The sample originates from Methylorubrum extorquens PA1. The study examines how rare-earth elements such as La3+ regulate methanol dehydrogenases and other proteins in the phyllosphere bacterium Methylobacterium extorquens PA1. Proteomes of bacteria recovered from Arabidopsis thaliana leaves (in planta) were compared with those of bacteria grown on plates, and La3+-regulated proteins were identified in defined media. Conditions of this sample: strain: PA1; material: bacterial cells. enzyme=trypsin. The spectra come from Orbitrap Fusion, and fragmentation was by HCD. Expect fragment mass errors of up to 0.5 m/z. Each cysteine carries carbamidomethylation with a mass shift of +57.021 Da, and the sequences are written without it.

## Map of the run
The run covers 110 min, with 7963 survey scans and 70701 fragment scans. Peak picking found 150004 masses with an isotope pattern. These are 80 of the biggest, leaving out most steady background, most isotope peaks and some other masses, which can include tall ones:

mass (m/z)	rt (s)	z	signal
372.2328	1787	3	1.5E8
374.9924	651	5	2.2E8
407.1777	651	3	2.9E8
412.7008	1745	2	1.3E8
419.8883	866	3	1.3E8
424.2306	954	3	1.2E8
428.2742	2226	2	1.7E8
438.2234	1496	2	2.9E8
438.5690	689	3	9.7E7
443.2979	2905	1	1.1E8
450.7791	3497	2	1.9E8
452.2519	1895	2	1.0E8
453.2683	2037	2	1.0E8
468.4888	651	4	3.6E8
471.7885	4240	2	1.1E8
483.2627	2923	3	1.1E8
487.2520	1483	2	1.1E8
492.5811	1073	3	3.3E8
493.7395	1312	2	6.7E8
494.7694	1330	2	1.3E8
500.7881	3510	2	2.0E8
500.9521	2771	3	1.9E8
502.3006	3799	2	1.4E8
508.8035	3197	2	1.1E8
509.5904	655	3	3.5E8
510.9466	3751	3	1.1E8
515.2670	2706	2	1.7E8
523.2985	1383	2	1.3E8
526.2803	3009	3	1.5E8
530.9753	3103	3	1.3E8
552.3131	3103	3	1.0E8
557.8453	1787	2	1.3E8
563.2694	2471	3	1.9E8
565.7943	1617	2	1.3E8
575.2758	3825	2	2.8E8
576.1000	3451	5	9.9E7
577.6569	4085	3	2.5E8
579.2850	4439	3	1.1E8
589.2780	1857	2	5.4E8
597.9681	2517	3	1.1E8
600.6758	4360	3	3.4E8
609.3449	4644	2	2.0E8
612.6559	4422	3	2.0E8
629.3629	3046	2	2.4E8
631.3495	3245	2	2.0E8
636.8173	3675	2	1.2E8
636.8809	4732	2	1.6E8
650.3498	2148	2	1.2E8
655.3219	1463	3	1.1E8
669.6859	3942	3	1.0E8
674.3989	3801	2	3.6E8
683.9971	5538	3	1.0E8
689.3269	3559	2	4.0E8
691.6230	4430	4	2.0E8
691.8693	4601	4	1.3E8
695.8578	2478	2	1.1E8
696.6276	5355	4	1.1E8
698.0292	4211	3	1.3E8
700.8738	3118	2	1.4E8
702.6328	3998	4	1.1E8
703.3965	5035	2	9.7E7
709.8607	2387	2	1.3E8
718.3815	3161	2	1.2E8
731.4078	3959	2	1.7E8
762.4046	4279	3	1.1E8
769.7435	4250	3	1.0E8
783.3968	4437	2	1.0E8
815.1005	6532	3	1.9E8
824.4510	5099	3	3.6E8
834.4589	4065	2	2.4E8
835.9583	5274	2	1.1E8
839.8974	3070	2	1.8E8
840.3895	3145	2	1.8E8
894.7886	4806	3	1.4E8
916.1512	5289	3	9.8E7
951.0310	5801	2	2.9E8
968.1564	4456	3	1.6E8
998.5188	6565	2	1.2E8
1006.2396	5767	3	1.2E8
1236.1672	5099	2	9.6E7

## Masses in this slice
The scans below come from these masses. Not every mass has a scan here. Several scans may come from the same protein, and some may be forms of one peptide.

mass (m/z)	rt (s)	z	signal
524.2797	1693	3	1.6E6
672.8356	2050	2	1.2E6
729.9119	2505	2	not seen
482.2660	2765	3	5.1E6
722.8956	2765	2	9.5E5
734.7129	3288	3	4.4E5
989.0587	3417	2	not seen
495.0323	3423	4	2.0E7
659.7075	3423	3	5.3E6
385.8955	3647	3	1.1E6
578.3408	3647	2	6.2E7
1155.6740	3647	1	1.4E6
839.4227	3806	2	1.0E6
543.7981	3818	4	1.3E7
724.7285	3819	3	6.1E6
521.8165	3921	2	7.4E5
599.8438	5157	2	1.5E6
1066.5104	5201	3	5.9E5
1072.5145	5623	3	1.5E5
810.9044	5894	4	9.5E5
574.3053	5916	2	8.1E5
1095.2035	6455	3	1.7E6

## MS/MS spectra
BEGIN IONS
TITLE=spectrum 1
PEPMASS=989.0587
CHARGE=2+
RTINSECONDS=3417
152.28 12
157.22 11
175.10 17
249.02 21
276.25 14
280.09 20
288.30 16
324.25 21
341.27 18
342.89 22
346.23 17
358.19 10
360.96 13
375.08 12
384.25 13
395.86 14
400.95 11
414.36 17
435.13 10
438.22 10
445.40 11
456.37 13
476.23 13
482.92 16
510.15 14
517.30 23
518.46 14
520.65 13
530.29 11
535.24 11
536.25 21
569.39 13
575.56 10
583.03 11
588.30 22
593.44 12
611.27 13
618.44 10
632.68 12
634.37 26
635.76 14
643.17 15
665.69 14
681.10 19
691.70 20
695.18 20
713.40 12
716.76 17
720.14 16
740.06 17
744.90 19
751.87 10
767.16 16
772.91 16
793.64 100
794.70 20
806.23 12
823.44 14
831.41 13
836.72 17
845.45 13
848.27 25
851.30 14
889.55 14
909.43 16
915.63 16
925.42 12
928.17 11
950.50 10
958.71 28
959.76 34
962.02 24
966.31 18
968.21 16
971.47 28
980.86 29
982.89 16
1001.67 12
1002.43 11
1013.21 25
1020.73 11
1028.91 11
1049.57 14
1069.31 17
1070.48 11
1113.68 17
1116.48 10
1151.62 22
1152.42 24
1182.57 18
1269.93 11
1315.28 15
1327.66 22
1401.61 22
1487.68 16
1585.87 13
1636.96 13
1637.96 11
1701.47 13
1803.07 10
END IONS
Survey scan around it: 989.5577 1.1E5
Interpretation: AIRPVLPPAHEFPYTIR 99%
Protein: Polyribonucleotide nucleotidyltransferase (pnp, A9W8P8, Methylorubrum extorquens)
Annotated peaks:
ion	m/z
a2 or y1-18	157.22
y1	175.10
y2	288.30
b3-17	324.25
b3	341.27
b4	438.22
y4-17	535.24
b9	915.63
y7	925.42
y11	1327.66
y14	1636.96
y14 isotope	1637.96
b16	1803.07

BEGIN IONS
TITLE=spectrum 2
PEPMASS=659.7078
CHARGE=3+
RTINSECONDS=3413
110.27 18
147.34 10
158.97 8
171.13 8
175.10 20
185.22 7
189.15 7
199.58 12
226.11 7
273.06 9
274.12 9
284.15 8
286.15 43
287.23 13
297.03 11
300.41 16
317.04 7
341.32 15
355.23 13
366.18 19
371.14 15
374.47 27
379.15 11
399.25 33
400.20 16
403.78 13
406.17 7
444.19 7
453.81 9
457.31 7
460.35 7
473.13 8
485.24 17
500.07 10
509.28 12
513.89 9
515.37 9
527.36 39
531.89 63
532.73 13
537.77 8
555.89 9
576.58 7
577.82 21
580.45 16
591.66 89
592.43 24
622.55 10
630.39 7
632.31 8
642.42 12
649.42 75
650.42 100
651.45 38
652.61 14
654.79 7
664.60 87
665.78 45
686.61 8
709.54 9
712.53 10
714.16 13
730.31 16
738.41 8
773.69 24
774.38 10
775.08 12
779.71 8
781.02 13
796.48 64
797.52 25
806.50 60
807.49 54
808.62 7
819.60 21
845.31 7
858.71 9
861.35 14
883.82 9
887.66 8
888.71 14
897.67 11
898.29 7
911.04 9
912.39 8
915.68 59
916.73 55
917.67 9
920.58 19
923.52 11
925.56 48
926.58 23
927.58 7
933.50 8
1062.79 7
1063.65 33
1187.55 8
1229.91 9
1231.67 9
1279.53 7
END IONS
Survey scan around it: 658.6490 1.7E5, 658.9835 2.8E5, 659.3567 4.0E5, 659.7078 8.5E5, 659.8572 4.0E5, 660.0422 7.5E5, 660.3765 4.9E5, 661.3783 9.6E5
Same neutral mass as scan 1, at another charge and at about the same time. The peaks in common include that scan's b3, b9, y1 and y7.
Interpretation: AIRPVLPPAHEFPYTIR 99%
Protein: Polyribonucleotide nucleotidyltransferase (pnp, A9W8P8, Methylorubrum extorquens)
Annotated peaks:
ion	m/z
b3^2+	171.13
y1	175.10
b2	185.22
b3	341.32
y8^3+	355.23
b7^2+	374.47
y8^2+	531.89
b11^2+	591.66
y5	649.42
b6	650.42
b6 isotope	651.45
y11^2+	664.60
y6	796.48
y6 isotope	797.52
b9	915.68
y7	925.56
y7 isotope	926.58

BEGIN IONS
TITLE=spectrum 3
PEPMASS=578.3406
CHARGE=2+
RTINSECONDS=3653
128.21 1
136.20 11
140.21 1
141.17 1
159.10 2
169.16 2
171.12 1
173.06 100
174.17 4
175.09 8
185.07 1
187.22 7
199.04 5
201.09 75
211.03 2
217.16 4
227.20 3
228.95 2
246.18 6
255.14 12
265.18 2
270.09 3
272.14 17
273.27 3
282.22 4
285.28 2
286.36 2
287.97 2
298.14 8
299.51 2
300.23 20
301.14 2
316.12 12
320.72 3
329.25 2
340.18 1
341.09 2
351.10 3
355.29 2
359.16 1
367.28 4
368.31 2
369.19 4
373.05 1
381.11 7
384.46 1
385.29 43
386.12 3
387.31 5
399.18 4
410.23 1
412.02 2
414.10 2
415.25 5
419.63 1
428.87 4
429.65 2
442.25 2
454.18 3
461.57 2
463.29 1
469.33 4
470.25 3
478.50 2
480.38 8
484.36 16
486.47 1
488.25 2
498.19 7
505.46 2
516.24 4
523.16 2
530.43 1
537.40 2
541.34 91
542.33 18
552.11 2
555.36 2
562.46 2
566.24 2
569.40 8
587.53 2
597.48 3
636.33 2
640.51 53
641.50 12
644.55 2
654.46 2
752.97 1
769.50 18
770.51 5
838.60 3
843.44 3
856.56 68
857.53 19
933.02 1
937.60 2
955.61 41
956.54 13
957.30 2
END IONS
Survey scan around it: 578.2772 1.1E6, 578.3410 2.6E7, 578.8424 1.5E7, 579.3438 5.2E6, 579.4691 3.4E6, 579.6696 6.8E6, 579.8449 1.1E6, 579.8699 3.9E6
Interpretation: SIVSEVGVLPR 99%
Protein: Polyribonucleotide nucleotidyltransferase (pnp, A9W8P8, Methylorubrum extorquens)
Annotated peaks:
ion	m/z
a2	173.06
y1	175.09
b2	201.09
y2-17	255.14
y2 or a3	272.14
b3-18	282.22
b3	300.23
y6^2+	320.72
y3-18	367.28
b4-18	369.19
y3	385.29
y3 isotope	386.12
b4	387.31
y8^2+	428.87
y4	484.36
b5	516.24
y5	541.34
y5 isotope	542.33
precursor-18^2+	569.40
y6	640.51
y6 isotope	641.50
b7-18	654.46
y7	769.50
y7 isotope	770.51
y8-18	838.60
y8	856.56
y8 isotope	857.53
y9-18	937.60
y9	955.61
y9 isotope	956.54

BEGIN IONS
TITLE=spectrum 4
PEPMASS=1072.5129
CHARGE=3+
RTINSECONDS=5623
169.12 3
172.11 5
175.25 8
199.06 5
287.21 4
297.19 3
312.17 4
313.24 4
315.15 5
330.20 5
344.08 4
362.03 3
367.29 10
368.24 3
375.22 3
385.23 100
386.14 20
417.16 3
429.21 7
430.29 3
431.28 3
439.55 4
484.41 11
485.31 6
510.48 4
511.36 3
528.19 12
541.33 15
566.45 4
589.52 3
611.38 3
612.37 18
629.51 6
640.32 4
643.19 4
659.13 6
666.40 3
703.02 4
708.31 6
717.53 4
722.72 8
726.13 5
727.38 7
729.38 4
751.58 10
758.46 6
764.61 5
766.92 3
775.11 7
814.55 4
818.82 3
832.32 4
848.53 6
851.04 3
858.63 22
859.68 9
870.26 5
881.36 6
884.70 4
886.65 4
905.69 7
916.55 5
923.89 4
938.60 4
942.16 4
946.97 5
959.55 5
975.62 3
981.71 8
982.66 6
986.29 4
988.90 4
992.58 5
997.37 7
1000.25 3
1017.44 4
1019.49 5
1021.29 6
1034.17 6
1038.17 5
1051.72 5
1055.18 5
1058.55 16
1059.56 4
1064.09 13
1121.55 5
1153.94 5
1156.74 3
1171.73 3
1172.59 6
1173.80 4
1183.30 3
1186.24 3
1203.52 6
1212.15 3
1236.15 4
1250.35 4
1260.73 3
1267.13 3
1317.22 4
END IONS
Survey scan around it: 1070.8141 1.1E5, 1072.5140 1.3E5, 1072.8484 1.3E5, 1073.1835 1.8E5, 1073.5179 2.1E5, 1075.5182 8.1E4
Interpretation: VVSEITESNGSSSM[+15.9949]ASVCGGSLSLMDAGVPLR via the M+2 peak 95% or VVSEITESN[+0.9840]GSSSM[+15.9949]ASVCGGSLSLMDAGVPLR via the M+1 peak 5%
A deamidated peptide is hard to tell from a heavier isotope of the unmodified one.
Protein: Polyribonucleotide nucleotidyltransferase (pnp, A9W8P8, Methylorubrum extorquens)
Annotated peaks, taking the likeliest candidate:
ion	m/z
b2	199.06
y3-18	367.29
y3	385.23
y3 isotope	386.14
y4	484.41
b5	528.19
y5	541.33
y6	612.37
y7	727.38
b7	758.46
y8	858.63
y8 isotope	859.68
b9	959.55
y10	1058.55
y10 isotope	1059.56
y11	1171.73

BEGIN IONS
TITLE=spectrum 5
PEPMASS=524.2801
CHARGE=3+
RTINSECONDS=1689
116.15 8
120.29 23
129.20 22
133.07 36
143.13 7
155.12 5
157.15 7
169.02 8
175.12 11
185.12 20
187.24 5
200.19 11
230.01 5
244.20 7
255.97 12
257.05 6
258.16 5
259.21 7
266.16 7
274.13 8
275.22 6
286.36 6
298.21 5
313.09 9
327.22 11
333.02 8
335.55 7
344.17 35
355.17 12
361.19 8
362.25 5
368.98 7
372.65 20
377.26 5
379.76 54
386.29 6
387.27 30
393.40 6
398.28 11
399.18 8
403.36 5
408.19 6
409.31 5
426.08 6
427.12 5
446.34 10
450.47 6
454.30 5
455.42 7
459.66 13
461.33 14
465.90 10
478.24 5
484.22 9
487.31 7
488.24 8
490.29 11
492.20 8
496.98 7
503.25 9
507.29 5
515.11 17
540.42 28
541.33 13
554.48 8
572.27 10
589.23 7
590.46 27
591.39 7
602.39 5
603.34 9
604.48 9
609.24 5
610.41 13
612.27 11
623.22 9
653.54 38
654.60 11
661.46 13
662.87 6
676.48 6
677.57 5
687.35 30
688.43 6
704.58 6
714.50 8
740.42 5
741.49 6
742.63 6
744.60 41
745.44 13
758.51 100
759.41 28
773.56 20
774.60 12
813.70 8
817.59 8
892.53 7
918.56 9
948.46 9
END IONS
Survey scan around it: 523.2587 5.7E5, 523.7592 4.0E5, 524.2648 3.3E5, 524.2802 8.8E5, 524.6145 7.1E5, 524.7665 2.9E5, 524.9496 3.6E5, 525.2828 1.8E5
Interpretation: AKVVAALCPAEGEQK 99%
Protein: Polyribonucleotide nucleotidyltransferase (pnp, A9W8P8, Methylorubrum extorquens)
Annotated peaks:
ion	m/z
y1-18	129.20
b2	200.19
y7^2+	379.76
y3-18	386.29
y3-17	387.27
b4	398.28
y8^2+	459.66
y4	461.33
b6	540.42
b6 isotope	541.33
y5	590.46
y5 isotope	591.39
b7	653.54
b7 isotope	654.60
y6	661.46
y7	758.51
y7 isotope	759.41
b8	813.70
y8	918.56

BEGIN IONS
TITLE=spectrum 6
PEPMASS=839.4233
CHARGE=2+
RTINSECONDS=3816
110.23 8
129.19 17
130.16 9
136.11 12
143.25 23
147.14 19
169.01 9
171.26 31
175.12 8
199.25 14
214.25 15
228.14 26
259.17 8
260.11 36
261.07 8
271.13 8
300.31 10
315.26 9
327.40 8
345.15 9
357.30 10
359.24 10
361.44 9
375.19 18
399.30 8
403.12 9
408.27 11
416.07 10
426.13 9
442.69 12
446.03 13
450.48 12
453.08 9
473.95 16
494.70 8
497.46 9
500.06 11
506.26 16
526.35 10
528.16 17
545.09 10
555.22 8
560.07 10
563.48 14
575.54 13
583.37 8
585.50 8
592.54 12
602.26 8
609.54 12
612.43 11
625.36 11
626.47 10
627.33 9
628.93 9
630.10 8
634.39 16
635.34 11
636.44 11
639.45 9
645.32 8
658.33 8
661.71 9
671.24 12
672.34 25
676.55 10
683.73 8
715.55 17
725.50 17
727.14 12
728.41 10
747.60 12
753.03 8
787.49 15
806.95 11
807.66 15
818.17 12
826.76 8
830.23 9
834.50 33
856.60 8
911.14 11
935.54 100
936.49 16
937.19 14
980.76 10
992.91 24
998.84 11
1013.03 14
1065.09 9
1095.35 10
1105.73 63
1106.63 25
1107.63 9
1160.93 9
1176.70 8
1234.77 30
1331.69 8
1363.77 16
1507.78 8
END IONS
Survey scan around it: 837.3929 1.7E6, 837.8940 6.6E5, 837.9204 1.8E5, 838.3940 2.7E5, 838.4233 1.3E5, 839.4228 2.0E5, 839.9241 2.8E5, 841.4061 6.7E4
Interpretation: VAGSEEGITSLQMDIK 99%
Protein: Polyribonucleotide nucleotidyltransferase (pnp, A9W8P8, Methylorubrum extorquens)
Annotated peaks:
ion	m/z
y1-18	129.19
a2	143.25
y1	147.14
b2	171.26
b3	228.14
y2	260.11
b4	315.26
y3-18	357.30
y3	375.19
b5-18	426.13
y4	506.26
b6-18	555.22
a7	602.26
b7-18	612.43
y5	634.39
y6	747.60
y7	834.50
y8	935.54
y8 isotope	936.49
y10	1105.73
y10 isotope	1106.63
y11	1234.77
y12	1363.77
y14	1507.78

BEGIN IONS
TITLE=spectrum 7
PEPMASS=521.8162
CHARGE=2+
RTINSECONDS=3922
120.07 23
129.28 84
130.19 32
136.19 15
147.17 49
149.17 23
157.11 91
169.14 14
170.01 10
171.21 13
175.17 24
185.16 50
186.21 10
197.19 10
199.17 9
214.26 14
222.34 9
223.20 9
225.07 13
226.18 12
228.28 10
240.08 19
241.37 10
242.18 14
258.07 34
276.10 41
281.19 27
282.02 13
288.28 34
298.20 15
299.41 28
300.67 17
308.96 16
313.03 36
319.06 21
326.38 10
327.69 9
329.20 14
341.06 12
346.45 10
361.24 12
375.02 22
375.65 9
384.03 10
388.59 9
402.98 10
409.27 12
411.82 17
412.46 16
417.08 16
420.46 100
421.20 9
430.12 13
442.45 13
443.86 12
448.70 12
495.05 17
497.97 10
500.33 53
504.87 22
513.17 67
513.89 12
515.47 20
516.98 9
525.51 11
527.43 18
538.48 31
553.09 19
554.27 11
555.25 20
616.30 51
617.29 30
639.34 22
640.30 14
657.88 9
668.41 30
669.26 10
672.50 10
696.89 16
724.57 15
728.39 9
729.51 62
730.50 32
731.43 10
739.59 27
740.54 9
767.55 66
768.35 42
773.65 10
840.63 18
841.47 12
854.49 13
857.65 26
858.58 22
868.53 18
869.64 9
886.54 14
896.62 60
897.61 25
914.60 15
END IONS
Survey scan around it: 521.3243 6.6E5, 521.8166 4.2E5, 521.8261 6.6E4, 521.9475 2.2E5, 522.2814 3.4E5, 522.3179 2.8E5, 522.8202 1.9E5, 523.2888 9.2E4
Interpretation: [+43.0058]-IIREIVEK 90%
Protein: Polyribonucleotide nucleotidyltransferase (pnp, A9W8P8, Methylorubrum extorquens)
Annotated peaks:
ion	m/z
a1 or y1-18	129.28
y1	147.17
b1	157.11
a2	242.18
y2	276.10
b3-17	409.27
precursor-18^2+	513.17
b4	555.25
b5	668.41
b5 isotope	669.26
b6	767.55
b6 isotope	768.35
y6	773.65
y7	886.54
b7	896.62
b7 isotope	897.61

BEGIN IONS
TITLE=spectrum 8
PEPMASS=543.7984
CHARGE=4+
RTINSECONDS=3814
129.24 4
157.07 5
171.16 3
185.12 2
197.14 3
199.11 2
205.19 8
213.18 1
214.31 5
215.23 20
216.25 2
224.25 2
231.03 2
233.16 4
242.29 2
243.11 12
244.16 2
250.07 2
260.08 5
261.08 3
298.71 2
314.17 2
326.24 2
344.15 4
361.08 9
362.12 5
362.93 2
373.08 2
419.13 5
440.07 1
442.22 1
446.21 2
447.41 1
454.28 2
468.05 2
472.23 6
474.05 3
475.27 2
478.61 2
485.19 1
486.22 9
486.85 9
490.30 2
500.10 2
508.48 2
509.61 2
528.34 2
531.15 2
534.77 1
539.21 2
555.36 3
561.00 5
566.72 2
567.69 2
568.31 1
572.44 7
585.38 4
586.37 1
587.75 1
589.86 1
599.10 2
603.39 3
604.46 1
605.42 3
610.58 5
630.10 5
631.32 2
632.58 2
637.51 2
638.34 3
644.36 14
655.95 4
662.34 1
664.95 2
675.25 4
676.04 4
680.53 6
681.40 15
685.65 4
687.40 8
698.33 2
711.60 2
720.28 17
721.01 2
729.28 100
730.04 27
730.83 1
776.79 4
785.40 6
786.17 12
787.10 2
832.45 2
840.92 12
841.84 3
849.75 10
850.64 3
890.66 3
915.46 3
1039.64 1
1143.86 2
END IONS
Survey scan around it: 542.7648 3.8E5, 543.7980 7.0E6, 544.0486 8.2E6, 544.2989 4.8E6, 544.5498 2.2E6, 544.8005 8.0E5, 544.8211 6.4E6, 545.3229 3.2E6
Interpretation: IETMQIPTDKIRDVIGTGGK 99%
Protein: Polyribonucleotide nucleotidyltransferase (pnp, A9W8P8, Methylorubrum extorquens)
Annotated peaks:
ion	m/z
a2	215.23
b2	243.11
y5	419.13
y11^2+	572.44
b5	603.39
b5 isotope	604.46
y12^2+	630.10
y18^3+	644.36
y13^2+	680.53
y19-18^3+ or y19-17^3+	681.40
y14-18^2+ or y14-17^2+	720.28
y14^2+	729.28
y16-17^2+ or y16-18^2+	840.92
y16^2+	849.75

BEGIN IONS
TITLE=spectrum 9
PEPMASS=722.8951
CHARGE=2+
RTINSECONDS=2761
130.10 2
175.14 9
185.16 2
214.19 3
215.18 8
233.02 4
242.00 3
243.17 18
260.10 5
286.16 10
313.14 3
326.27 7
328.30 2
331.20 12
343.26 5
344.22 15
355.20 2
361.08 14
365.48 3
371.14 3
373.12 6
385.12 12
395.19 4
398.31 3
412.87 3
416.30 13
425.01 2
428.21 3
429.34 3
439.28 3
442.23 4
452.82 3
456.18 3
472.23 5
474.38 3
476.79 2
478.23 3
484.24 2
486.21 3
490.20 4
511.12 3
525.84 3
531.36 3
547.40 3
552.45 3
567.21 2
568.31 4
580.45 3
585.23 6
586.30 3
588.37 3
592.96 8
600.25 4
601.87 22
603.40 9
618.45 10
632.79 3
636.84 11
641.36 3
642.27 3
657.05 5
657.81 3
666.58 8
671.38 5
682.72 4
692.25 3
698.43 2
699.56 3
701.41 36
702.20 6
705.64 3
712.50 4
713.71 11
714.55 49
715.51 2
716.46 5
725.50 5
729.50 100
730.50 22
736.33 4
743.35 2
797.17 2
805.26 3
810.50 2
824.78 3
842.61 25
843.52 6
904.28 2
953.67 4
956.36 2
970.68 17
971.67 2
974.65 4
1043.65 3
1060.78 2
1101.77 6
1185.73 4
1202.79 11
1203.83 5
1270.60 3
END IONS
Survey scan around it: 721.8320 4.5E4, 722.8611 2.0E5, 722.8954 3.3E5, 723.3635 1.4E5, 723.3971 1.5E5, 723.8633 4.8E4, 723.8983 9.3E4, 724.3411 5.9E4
Interpretation: IETMQIPTDKIR 99%
Protein: Polyribonucleotide nucleotidyltransferase (pnp, A9W8P8, Methylorubrum extorquens)
Annotated peaks:
ion	m/z
y1	175.14
a2	215.18
b2	243.17
b3-18	326.27
b3	344.22
y3-18	398.31
y3	416.30
y4	531.36
y10^2+	601.87
b5	603.40
b6-18	698.43
y6-17	712.50
b6	716.46
y6	729.50
y6 isotope	730.50
y7	842.61
y7 isotope	843.52
y8	970.68
y8 isotope	971.67
y9	1101.77
y10-17	1185.73
y10	1202.79
y10 isotope	1203.83

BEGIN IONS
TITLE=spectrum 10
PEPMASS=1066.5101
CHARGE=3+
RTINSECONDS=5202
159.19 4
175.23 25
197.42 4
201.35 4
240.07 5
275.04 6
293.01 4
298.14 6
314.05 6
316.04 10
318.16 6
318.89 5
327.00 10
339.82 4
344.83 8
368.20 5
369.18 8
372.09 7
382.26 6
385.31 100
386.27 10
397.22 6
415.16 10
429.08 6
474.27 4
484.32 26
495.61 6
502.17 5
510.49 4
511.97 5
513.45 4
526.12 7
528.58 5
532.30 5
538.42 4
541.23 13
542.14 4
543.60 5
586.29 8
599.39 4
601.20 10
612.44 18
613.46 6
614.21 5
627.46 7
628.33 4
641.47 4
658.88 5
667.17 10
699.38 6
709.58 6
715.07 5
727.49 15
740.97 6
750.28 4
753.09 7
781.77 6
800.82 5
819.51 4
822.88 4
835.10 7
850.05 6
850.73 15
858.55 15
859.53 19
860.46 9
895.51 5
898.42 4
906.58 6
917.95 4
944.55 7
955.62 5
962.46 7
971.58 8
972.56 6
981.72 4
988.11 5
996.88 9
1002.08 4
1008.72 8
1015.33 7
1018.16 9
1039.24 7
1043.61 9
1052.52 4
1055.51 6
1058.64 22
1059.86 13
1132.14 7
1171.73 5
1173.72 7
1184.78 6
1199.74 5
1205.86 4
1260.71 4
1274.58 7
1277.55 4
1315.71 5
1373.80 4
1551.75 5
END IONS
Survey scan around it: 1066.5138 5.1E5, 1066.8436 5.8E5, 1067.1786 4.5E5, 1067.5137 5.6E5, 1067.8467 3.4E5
Interpretation: VVSEITESNGSSSMASVCGGSLSLMDAGVPLR 99%
Protein: Polyribonucleotide nucleotidyltransferase (pnp, A9W8P8, Methylorubrum extorquens)
Annotated peaks:
ion	m/z
y1	175.23
y3	385.31
y3 isotope	386.27
b4-18	397.22
b4	415.16
y4	484.32
y5	541.23
y5 isotope	542.14
y11^2+	586.29
y6	612.44
y6 isotope	613.46
y7	727.49
y8	858.55
y18^2+	895.51
y9	971.58
y9 isotope	972.56
y10	1058.64
y11	1171.73
b13	1277.55
y13	1315.71

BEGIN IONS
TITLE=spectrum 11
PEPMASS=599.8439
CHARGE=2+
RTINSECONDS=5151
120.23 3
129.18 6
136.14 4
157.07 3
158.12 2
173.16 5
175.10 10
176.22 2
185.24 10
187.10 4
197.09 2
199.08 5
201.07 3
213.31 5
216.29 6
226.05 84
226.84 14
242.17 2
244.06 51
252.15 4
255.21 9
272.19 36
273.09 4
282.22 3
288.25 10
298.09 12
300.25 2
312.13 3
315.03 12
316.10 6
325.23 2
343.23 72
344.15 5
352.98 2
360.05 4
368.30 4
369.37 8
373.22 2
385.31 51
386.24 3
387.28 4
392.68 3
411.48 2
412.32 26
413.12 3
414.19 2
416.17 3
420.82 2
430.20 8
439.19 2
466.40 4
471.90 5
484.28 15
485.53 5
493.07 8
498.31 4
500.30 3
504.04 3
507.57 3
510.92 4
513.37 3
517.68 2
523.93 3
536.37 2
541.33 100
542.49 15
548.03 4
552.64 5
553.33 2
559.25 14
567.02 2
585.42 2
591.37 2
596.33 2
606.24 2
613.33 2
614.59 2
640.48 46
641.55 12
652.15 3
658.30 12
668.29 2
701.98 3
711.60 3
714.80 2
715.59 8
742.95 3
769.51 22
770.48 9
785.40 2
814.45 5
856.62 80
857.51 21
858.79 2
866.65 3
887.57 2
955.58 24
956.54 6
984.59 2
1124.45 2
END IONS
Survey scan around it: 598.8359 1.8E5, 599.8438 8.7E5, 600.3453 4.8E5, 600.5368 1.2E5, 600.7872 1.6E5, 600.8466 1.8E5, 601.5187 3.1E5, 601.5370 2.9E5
Against scan 3, the neutral mass is about 43.01 Da heavier. The peaks in common include scan 3's y1, y3, y4, y5, y6, y7, y8 and y9. Moved by the same mass: scan 3's b2 to 244.06, b3 to 343.23, b4 to 430.20, b5 to 559.25.
Interpretation: [+43.0058]-SIVSEVGVLPR 85%
Protein: Polyribonucleotide nucleotidyltransferase (pnp, A9W8P8, Methylorubrum extorquens)
Annotated peaks:
ion	m/z
y1	175.10
b2-18	226.05
b2	244.06
y2-17	255.21
y2	272.19
b3-18	325.23
b3	343.23
y3	385.31
y3 isotope	386.24
b4-18	412.32
b4-18 isotope	413.12
b4	430.20
y4	484.28
y5	541.33
y5 isotope	542.49
b5	559.25
y6	640.48
y6 isotope	641.55
b6	658.30
y7	769.51
y7 isotope	770.48
b8	814.45
y8	856.62
y8 isotope	857.51
y9	955.58
y9 isotope	956.54

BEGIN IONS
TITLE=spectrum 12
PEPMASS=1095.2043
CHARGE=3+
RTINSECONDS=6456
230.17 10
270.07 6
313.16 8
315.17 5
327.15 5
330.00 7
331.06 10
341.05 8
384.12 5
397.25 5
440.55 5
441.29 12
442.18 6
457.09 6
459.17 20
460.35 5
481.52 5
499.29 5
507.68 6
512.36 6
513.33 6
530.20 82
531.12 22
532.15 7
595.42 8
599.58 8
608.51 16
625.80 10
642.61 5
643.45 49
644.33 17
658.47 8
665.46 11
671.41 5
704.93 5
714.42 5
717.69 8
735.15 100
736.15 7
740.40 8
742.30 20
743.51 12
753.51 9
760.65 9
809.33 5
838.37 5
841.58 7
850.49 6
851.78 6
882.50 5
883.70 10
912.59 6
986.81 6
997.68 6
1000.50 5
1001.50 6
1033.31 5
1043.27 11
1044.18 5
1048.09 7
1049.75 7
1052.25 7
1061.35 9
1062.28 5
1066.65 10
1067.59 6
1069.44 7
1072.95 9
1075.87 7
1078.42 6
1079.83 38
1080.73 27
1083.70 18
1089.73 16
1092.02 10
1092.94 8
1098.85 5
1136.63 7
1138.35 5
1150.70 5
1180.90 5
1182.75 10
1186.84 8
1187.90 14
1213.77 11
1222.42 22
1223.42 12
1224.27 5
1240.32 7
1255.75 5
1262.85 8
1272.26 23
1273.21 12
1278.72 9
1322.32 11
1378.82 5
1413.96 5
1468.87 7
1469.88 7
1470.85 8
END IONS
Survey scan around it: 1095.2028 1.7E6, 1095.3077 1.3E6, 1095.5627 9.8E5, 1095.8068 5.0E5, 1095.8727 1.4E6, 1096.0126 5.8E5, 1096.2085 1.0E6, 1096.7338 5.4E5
Interpretation: [+43.0058]-GETQALVVATLGTGEDEQFIDALEGTYKER 85%
Protein: Polyribonucleotide nucleotidyltransferase (pnp, A9W8P8, Methylorubrum extorquens)
Annotated peaks:
ion	m/z
b2	230.17
b3-18	313.16
b3	331.06
b4-18	441.29
b4	459.17
b4 isotope	460.35
b5	530.20
b5 isotope	531.12
y4	595.42
b6	643.45
b6 isotope	644.33
b7	742.30
y6	753.51
y7	882.50
b9	912.59
y17^2+	1000.50
b20-18^2+	1043.27
y9	1066.65
y9 isotope	1067.59
y19^2+	1079.83
y21^2+	1186.84
y22^2+	1222.42
b15	1470.85

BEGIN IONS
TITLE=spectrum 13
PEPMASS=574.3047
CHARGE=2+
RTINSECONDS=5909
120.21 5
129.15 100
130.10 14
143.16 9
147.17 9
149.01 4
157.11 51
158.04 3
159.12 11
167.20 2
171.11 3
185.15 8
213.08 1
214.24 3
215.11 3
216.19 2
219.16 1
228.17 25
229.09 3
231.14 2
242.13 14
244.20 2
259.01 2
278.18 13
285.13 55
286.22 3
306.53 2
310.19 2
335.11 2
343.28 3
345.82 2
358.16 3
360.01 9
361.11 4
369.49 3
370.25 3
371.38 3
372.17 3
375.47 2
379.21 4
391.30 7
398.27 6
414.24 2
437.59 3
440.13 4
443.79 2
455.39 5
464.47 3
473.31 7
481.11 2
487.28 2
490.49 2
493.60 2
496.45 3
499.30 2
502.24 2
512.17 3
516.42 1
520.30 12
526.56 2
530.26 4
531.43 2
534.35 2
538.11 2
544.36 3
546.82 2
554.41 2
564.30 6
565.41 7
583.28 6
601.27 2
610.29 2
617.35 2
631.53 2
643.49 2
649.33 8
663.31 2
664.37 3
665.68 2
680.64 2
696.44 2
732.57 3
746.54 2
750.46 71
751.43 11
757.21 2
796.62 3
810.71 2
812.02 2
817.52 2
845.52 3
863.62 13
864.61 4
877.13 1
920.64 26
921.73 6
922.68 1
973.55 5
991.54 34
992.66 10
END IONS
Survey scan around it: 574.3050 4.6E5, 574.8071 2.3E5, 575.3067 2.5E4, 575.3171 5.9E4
Interpretation: [+43.0058]-IAGITEEIMK 90%
Protein: Polyribonucleotide nucleotidyltransferase (pnp, A9W8P8, Methylorubrum extorquens)
Annotated peaks:
ion	m/z
a1	129.15
y1	147.17
b1	157.11
b2	228.17
y2	278.18
b3	285.13
y3	391.30
b4	398.27
b5	499.30
y4	520.30
b6-18	610.29
y5	649.33
y6	750.46
y6 isotope	751.43
y7-18	845.52
y7	863.62
y7 isotope	864.61
y8	920.64
y8 isotope	921.73
y9	991.54
y9 isotope	992.66

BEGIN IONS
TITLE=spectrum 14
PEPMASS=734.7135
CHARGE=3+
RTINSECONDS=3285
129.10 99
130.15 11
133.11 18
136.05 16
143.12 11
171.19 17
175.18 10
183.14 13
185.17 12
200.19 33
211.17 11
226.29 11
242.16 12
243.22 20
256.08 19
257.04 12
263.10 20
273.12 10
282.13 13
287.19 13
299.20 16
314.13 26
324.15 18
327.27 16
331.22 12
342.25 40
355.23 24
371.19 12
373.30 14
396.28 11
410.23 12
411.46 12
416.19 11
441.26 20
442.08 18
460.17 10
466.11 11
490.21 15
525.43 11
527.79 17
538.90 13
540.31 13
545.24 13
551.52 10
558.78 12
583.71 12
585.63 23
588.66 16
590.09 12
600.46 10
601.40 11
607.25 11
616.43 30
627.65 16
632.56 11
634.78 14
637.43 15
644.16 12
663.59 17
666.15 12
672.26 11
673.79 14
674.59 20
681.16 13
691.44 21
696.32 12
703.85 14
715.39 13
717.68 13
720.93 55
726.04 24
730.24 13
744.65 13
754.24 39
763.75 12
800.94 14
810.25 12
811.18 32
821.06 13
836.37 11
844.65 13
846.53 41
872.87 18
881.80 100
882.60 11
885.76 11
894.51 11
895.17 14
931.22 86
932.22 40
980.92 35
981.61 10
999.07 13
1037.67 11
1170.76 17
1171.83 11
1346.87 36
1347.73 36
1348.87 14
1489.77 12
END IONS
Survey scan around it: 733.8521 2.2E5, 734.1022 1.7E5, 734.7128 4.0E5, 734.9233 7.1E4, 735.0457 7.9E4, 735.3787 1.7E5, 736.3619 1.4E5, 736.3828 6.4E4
Interpretation: AK[+43.0058]VVAALCPAEGEQKFSPEK 60% or [+43.0058]-AKVVAALCPAEGEQKFSPEK 25%
The fragments leave the site open.
Protein: Polyribonucleotide nucleotidyltransferase (pnp, A9W8P8, Methylorubrum extorquens)
Annotated peaks, taking the likeliest candidate:
ion	m/z
y1-18	129.10
b2	243.22
b3-18	324.15
b3	342.25
y3-18	355.23
y3	373.30
b4	441.26
y4	460.17
y9^2+	525.43
y10^2+	590.09
y5	607.25
y11-18^2+	616.43
y12^2+	673.79
b7	696.32
y13^2+	754.24
y16^2+	881.80
y17^2+	931.22
y18^2+	980.92
y12	1346.87
y12 isotope	1347.73

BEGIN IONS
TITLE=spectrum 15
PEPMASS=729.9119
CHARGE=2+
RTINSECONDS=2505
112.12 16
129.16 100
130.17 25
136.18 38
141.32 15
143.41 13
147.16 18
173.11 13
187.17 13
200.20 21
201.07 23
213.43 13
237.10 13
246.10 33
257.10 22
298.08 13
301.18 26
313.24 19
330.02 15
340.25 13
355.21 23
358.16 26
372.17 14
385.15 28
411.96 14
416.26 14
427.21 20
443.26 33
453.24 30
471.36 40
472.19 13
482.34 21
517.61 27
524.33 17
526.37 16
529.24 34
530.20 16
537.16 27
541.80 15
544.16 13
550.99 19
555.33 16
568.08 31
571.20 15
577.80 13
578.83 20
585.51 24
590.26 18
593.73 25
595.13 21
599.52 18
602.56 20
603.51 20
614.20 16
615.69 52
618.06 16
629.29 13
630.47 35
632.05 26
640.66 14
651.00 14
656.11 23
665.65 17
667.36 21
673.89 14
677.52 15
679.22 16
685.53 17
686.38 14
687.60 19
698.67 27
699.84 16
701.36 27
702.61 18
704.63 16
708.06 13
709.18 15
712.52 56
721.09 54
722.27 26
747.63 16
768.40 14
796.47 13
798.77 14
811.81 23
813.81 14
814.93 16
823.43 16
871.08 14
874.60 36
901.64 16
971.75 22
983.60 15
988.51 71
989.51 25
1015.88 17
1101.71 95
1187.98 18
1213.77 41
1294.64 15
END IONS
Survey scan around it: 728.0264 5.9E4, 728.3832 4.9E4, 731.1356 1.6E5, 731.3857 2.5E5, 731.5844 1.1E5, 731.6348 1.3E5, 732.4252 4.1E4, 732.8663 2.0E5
Interpretation: TGAKINIEDTGIVK 99%
Protein: Polyribonucleotide nucleotidyltransferase (pnp, A9W8P8, Methylorubrum extorquens)
Annotated peaks:
ion	m/z
y1-18	129.16
y1	147.16
y2	246.10
b4-18	340.25
b4	358.16
y4	416.26
b5-18	453.24
b5	471.36
b5 isotope	472.19
b6	585.51
y11^2+	615.69
y12^2+	651.00
b7	698.67
b7 isotope	699.84
precursor-18^2+	721.09
y8	874.60
y9	988.51
y9 isotope	989.51
y10	1101.71
b12	1213.77

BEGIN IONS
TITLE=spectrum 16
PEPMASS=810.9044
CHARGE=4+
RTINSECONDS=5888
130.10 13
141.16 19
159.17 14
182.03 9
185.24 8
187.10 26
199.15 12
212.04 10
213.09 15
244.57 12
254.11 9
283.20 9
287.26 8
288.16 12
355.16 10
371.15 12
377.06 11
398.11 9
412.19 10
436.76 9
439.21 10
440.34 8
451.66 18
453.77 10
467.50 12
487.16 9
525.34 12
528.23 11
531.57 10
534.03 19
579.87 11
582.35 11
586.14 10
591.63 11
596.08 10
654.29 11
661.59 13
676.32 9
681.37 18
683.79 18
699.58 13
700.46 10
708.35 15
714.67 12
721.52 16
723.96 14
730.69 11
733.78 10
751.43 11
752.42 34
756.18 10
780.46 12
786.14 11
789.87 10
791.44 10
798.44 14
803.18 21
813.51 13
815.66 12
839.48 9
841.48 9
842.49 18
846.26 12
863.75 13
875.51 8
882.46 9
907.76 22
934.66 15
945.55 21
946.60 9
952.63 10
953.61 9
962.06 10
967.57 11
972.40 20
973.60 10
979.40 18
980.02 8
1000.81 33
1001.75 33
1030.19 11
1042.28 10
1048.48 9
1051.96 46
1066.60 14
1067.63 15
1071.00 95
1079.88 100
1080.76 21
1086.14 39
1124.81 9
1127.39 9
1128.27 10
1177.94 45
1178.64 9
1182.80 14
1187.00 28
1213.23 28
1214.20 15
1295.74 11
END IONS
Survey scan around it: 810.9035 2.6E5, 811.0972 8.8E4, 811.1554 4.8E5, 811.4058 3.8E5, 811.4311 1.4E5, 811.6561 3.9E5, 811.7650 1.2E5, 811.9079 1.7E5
Compared with scan 12, this peptide measures about 43.00 Da lighter. Shared peaks include scan 12's y7, y9, y17^2+ and y19^2+. Shifted by that mass: scan 12's b2 to 187.10, b3 to 288.16, b5 to 487.16.
Interpretation: GETQALVVATLGTGEDEQFIDALEGTYKER 99%
Protein: Polyribonucleotide nucleotidyltransferase (pnp, A9W8P8, Methylorubrum extorquens)
Annotated peaks:
ion	m/z
a2	159.17
b2	187.10
b3	288.16
b5	487.16
b7-18	681.37
b8-18	780.46
b8	798.44
y7	882.46
y15^2+	907.76
y17^2+	1000.81
y9	1066.60
y19^2+	1079.88

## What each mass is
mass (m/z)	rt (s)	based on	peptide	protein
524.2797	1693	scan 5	AKVVAALCPAEGEQK	pnp
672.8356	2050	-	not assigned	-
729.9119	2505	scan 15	TGAKINIEDTGIVK	pnp
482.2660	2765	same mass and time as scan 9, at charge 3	IETMQIPTDKIR	pnp
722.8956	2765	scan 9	IETMQIPTDKIR	pnp
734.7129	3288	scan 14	AK[+43.0058]VVAALCPAEGEQKFSPEK (site uncertain)	pnp
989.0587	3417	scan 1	AIRPVLPPAHEFPYTIR	pnp
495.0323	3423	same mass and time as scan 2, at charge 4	AIRPVLPPAHEFPYTIR	pnp
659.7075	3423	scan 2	AIRPVLPPAHEFPYTIR	pnp
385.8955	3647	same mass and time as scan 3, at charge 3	SIVSEVGVLPR	pnp
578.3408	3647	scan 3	SIVSEVGVLPR	pnp
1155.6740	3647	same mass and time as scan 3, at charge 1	SIVSEVGVLPR	pnp
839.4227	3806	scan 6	VAGSEEGITSLQMDIK	pnp
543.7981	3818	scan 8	IETMQIPTDKIRDVIGTGGK	pnp
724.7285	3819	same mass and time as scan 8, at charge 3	IETMQIPTDKIRDVIGTGGK	pnp
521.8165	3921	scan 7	[+43.0058]-IIREIVEK	pnp
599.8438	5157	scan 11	[+43.0058]-SIVSEVGVLPR	pnp
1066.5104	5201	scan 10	VVSEITESNGSSSMASVCGGSLSLMDAGVPLR	pnp
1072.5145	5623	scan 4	VVSEITESNGSSSM[+15.9949]ASVCGGSLSLMDAGVPLR via the M+2 peak	pnp
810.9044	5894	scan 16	GETQALVVATLGTGEDEQFIDALEGTYKER	pnp
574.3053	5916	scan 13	[+43.0058]-IAGITEEIMK	pnp
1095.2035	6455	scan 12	[+43.0058]-GETQALVVATLGTGEDEQFIDALEGTYKER	pnp

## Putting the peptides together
- Scans 1, 2, 3, 4, 5, 6, 7, 8, 9, 10, 11, 12, 13, 14, 15 and 16: 12 peptides of Polyribonucleotide nucleotidyltransferase (pnp, A9W8P8, Methylorubrum extorquens). These scans cover residues 274-293, 327-337, 347-376, 411-459, 496-521 and 556-597 of its 745 residues.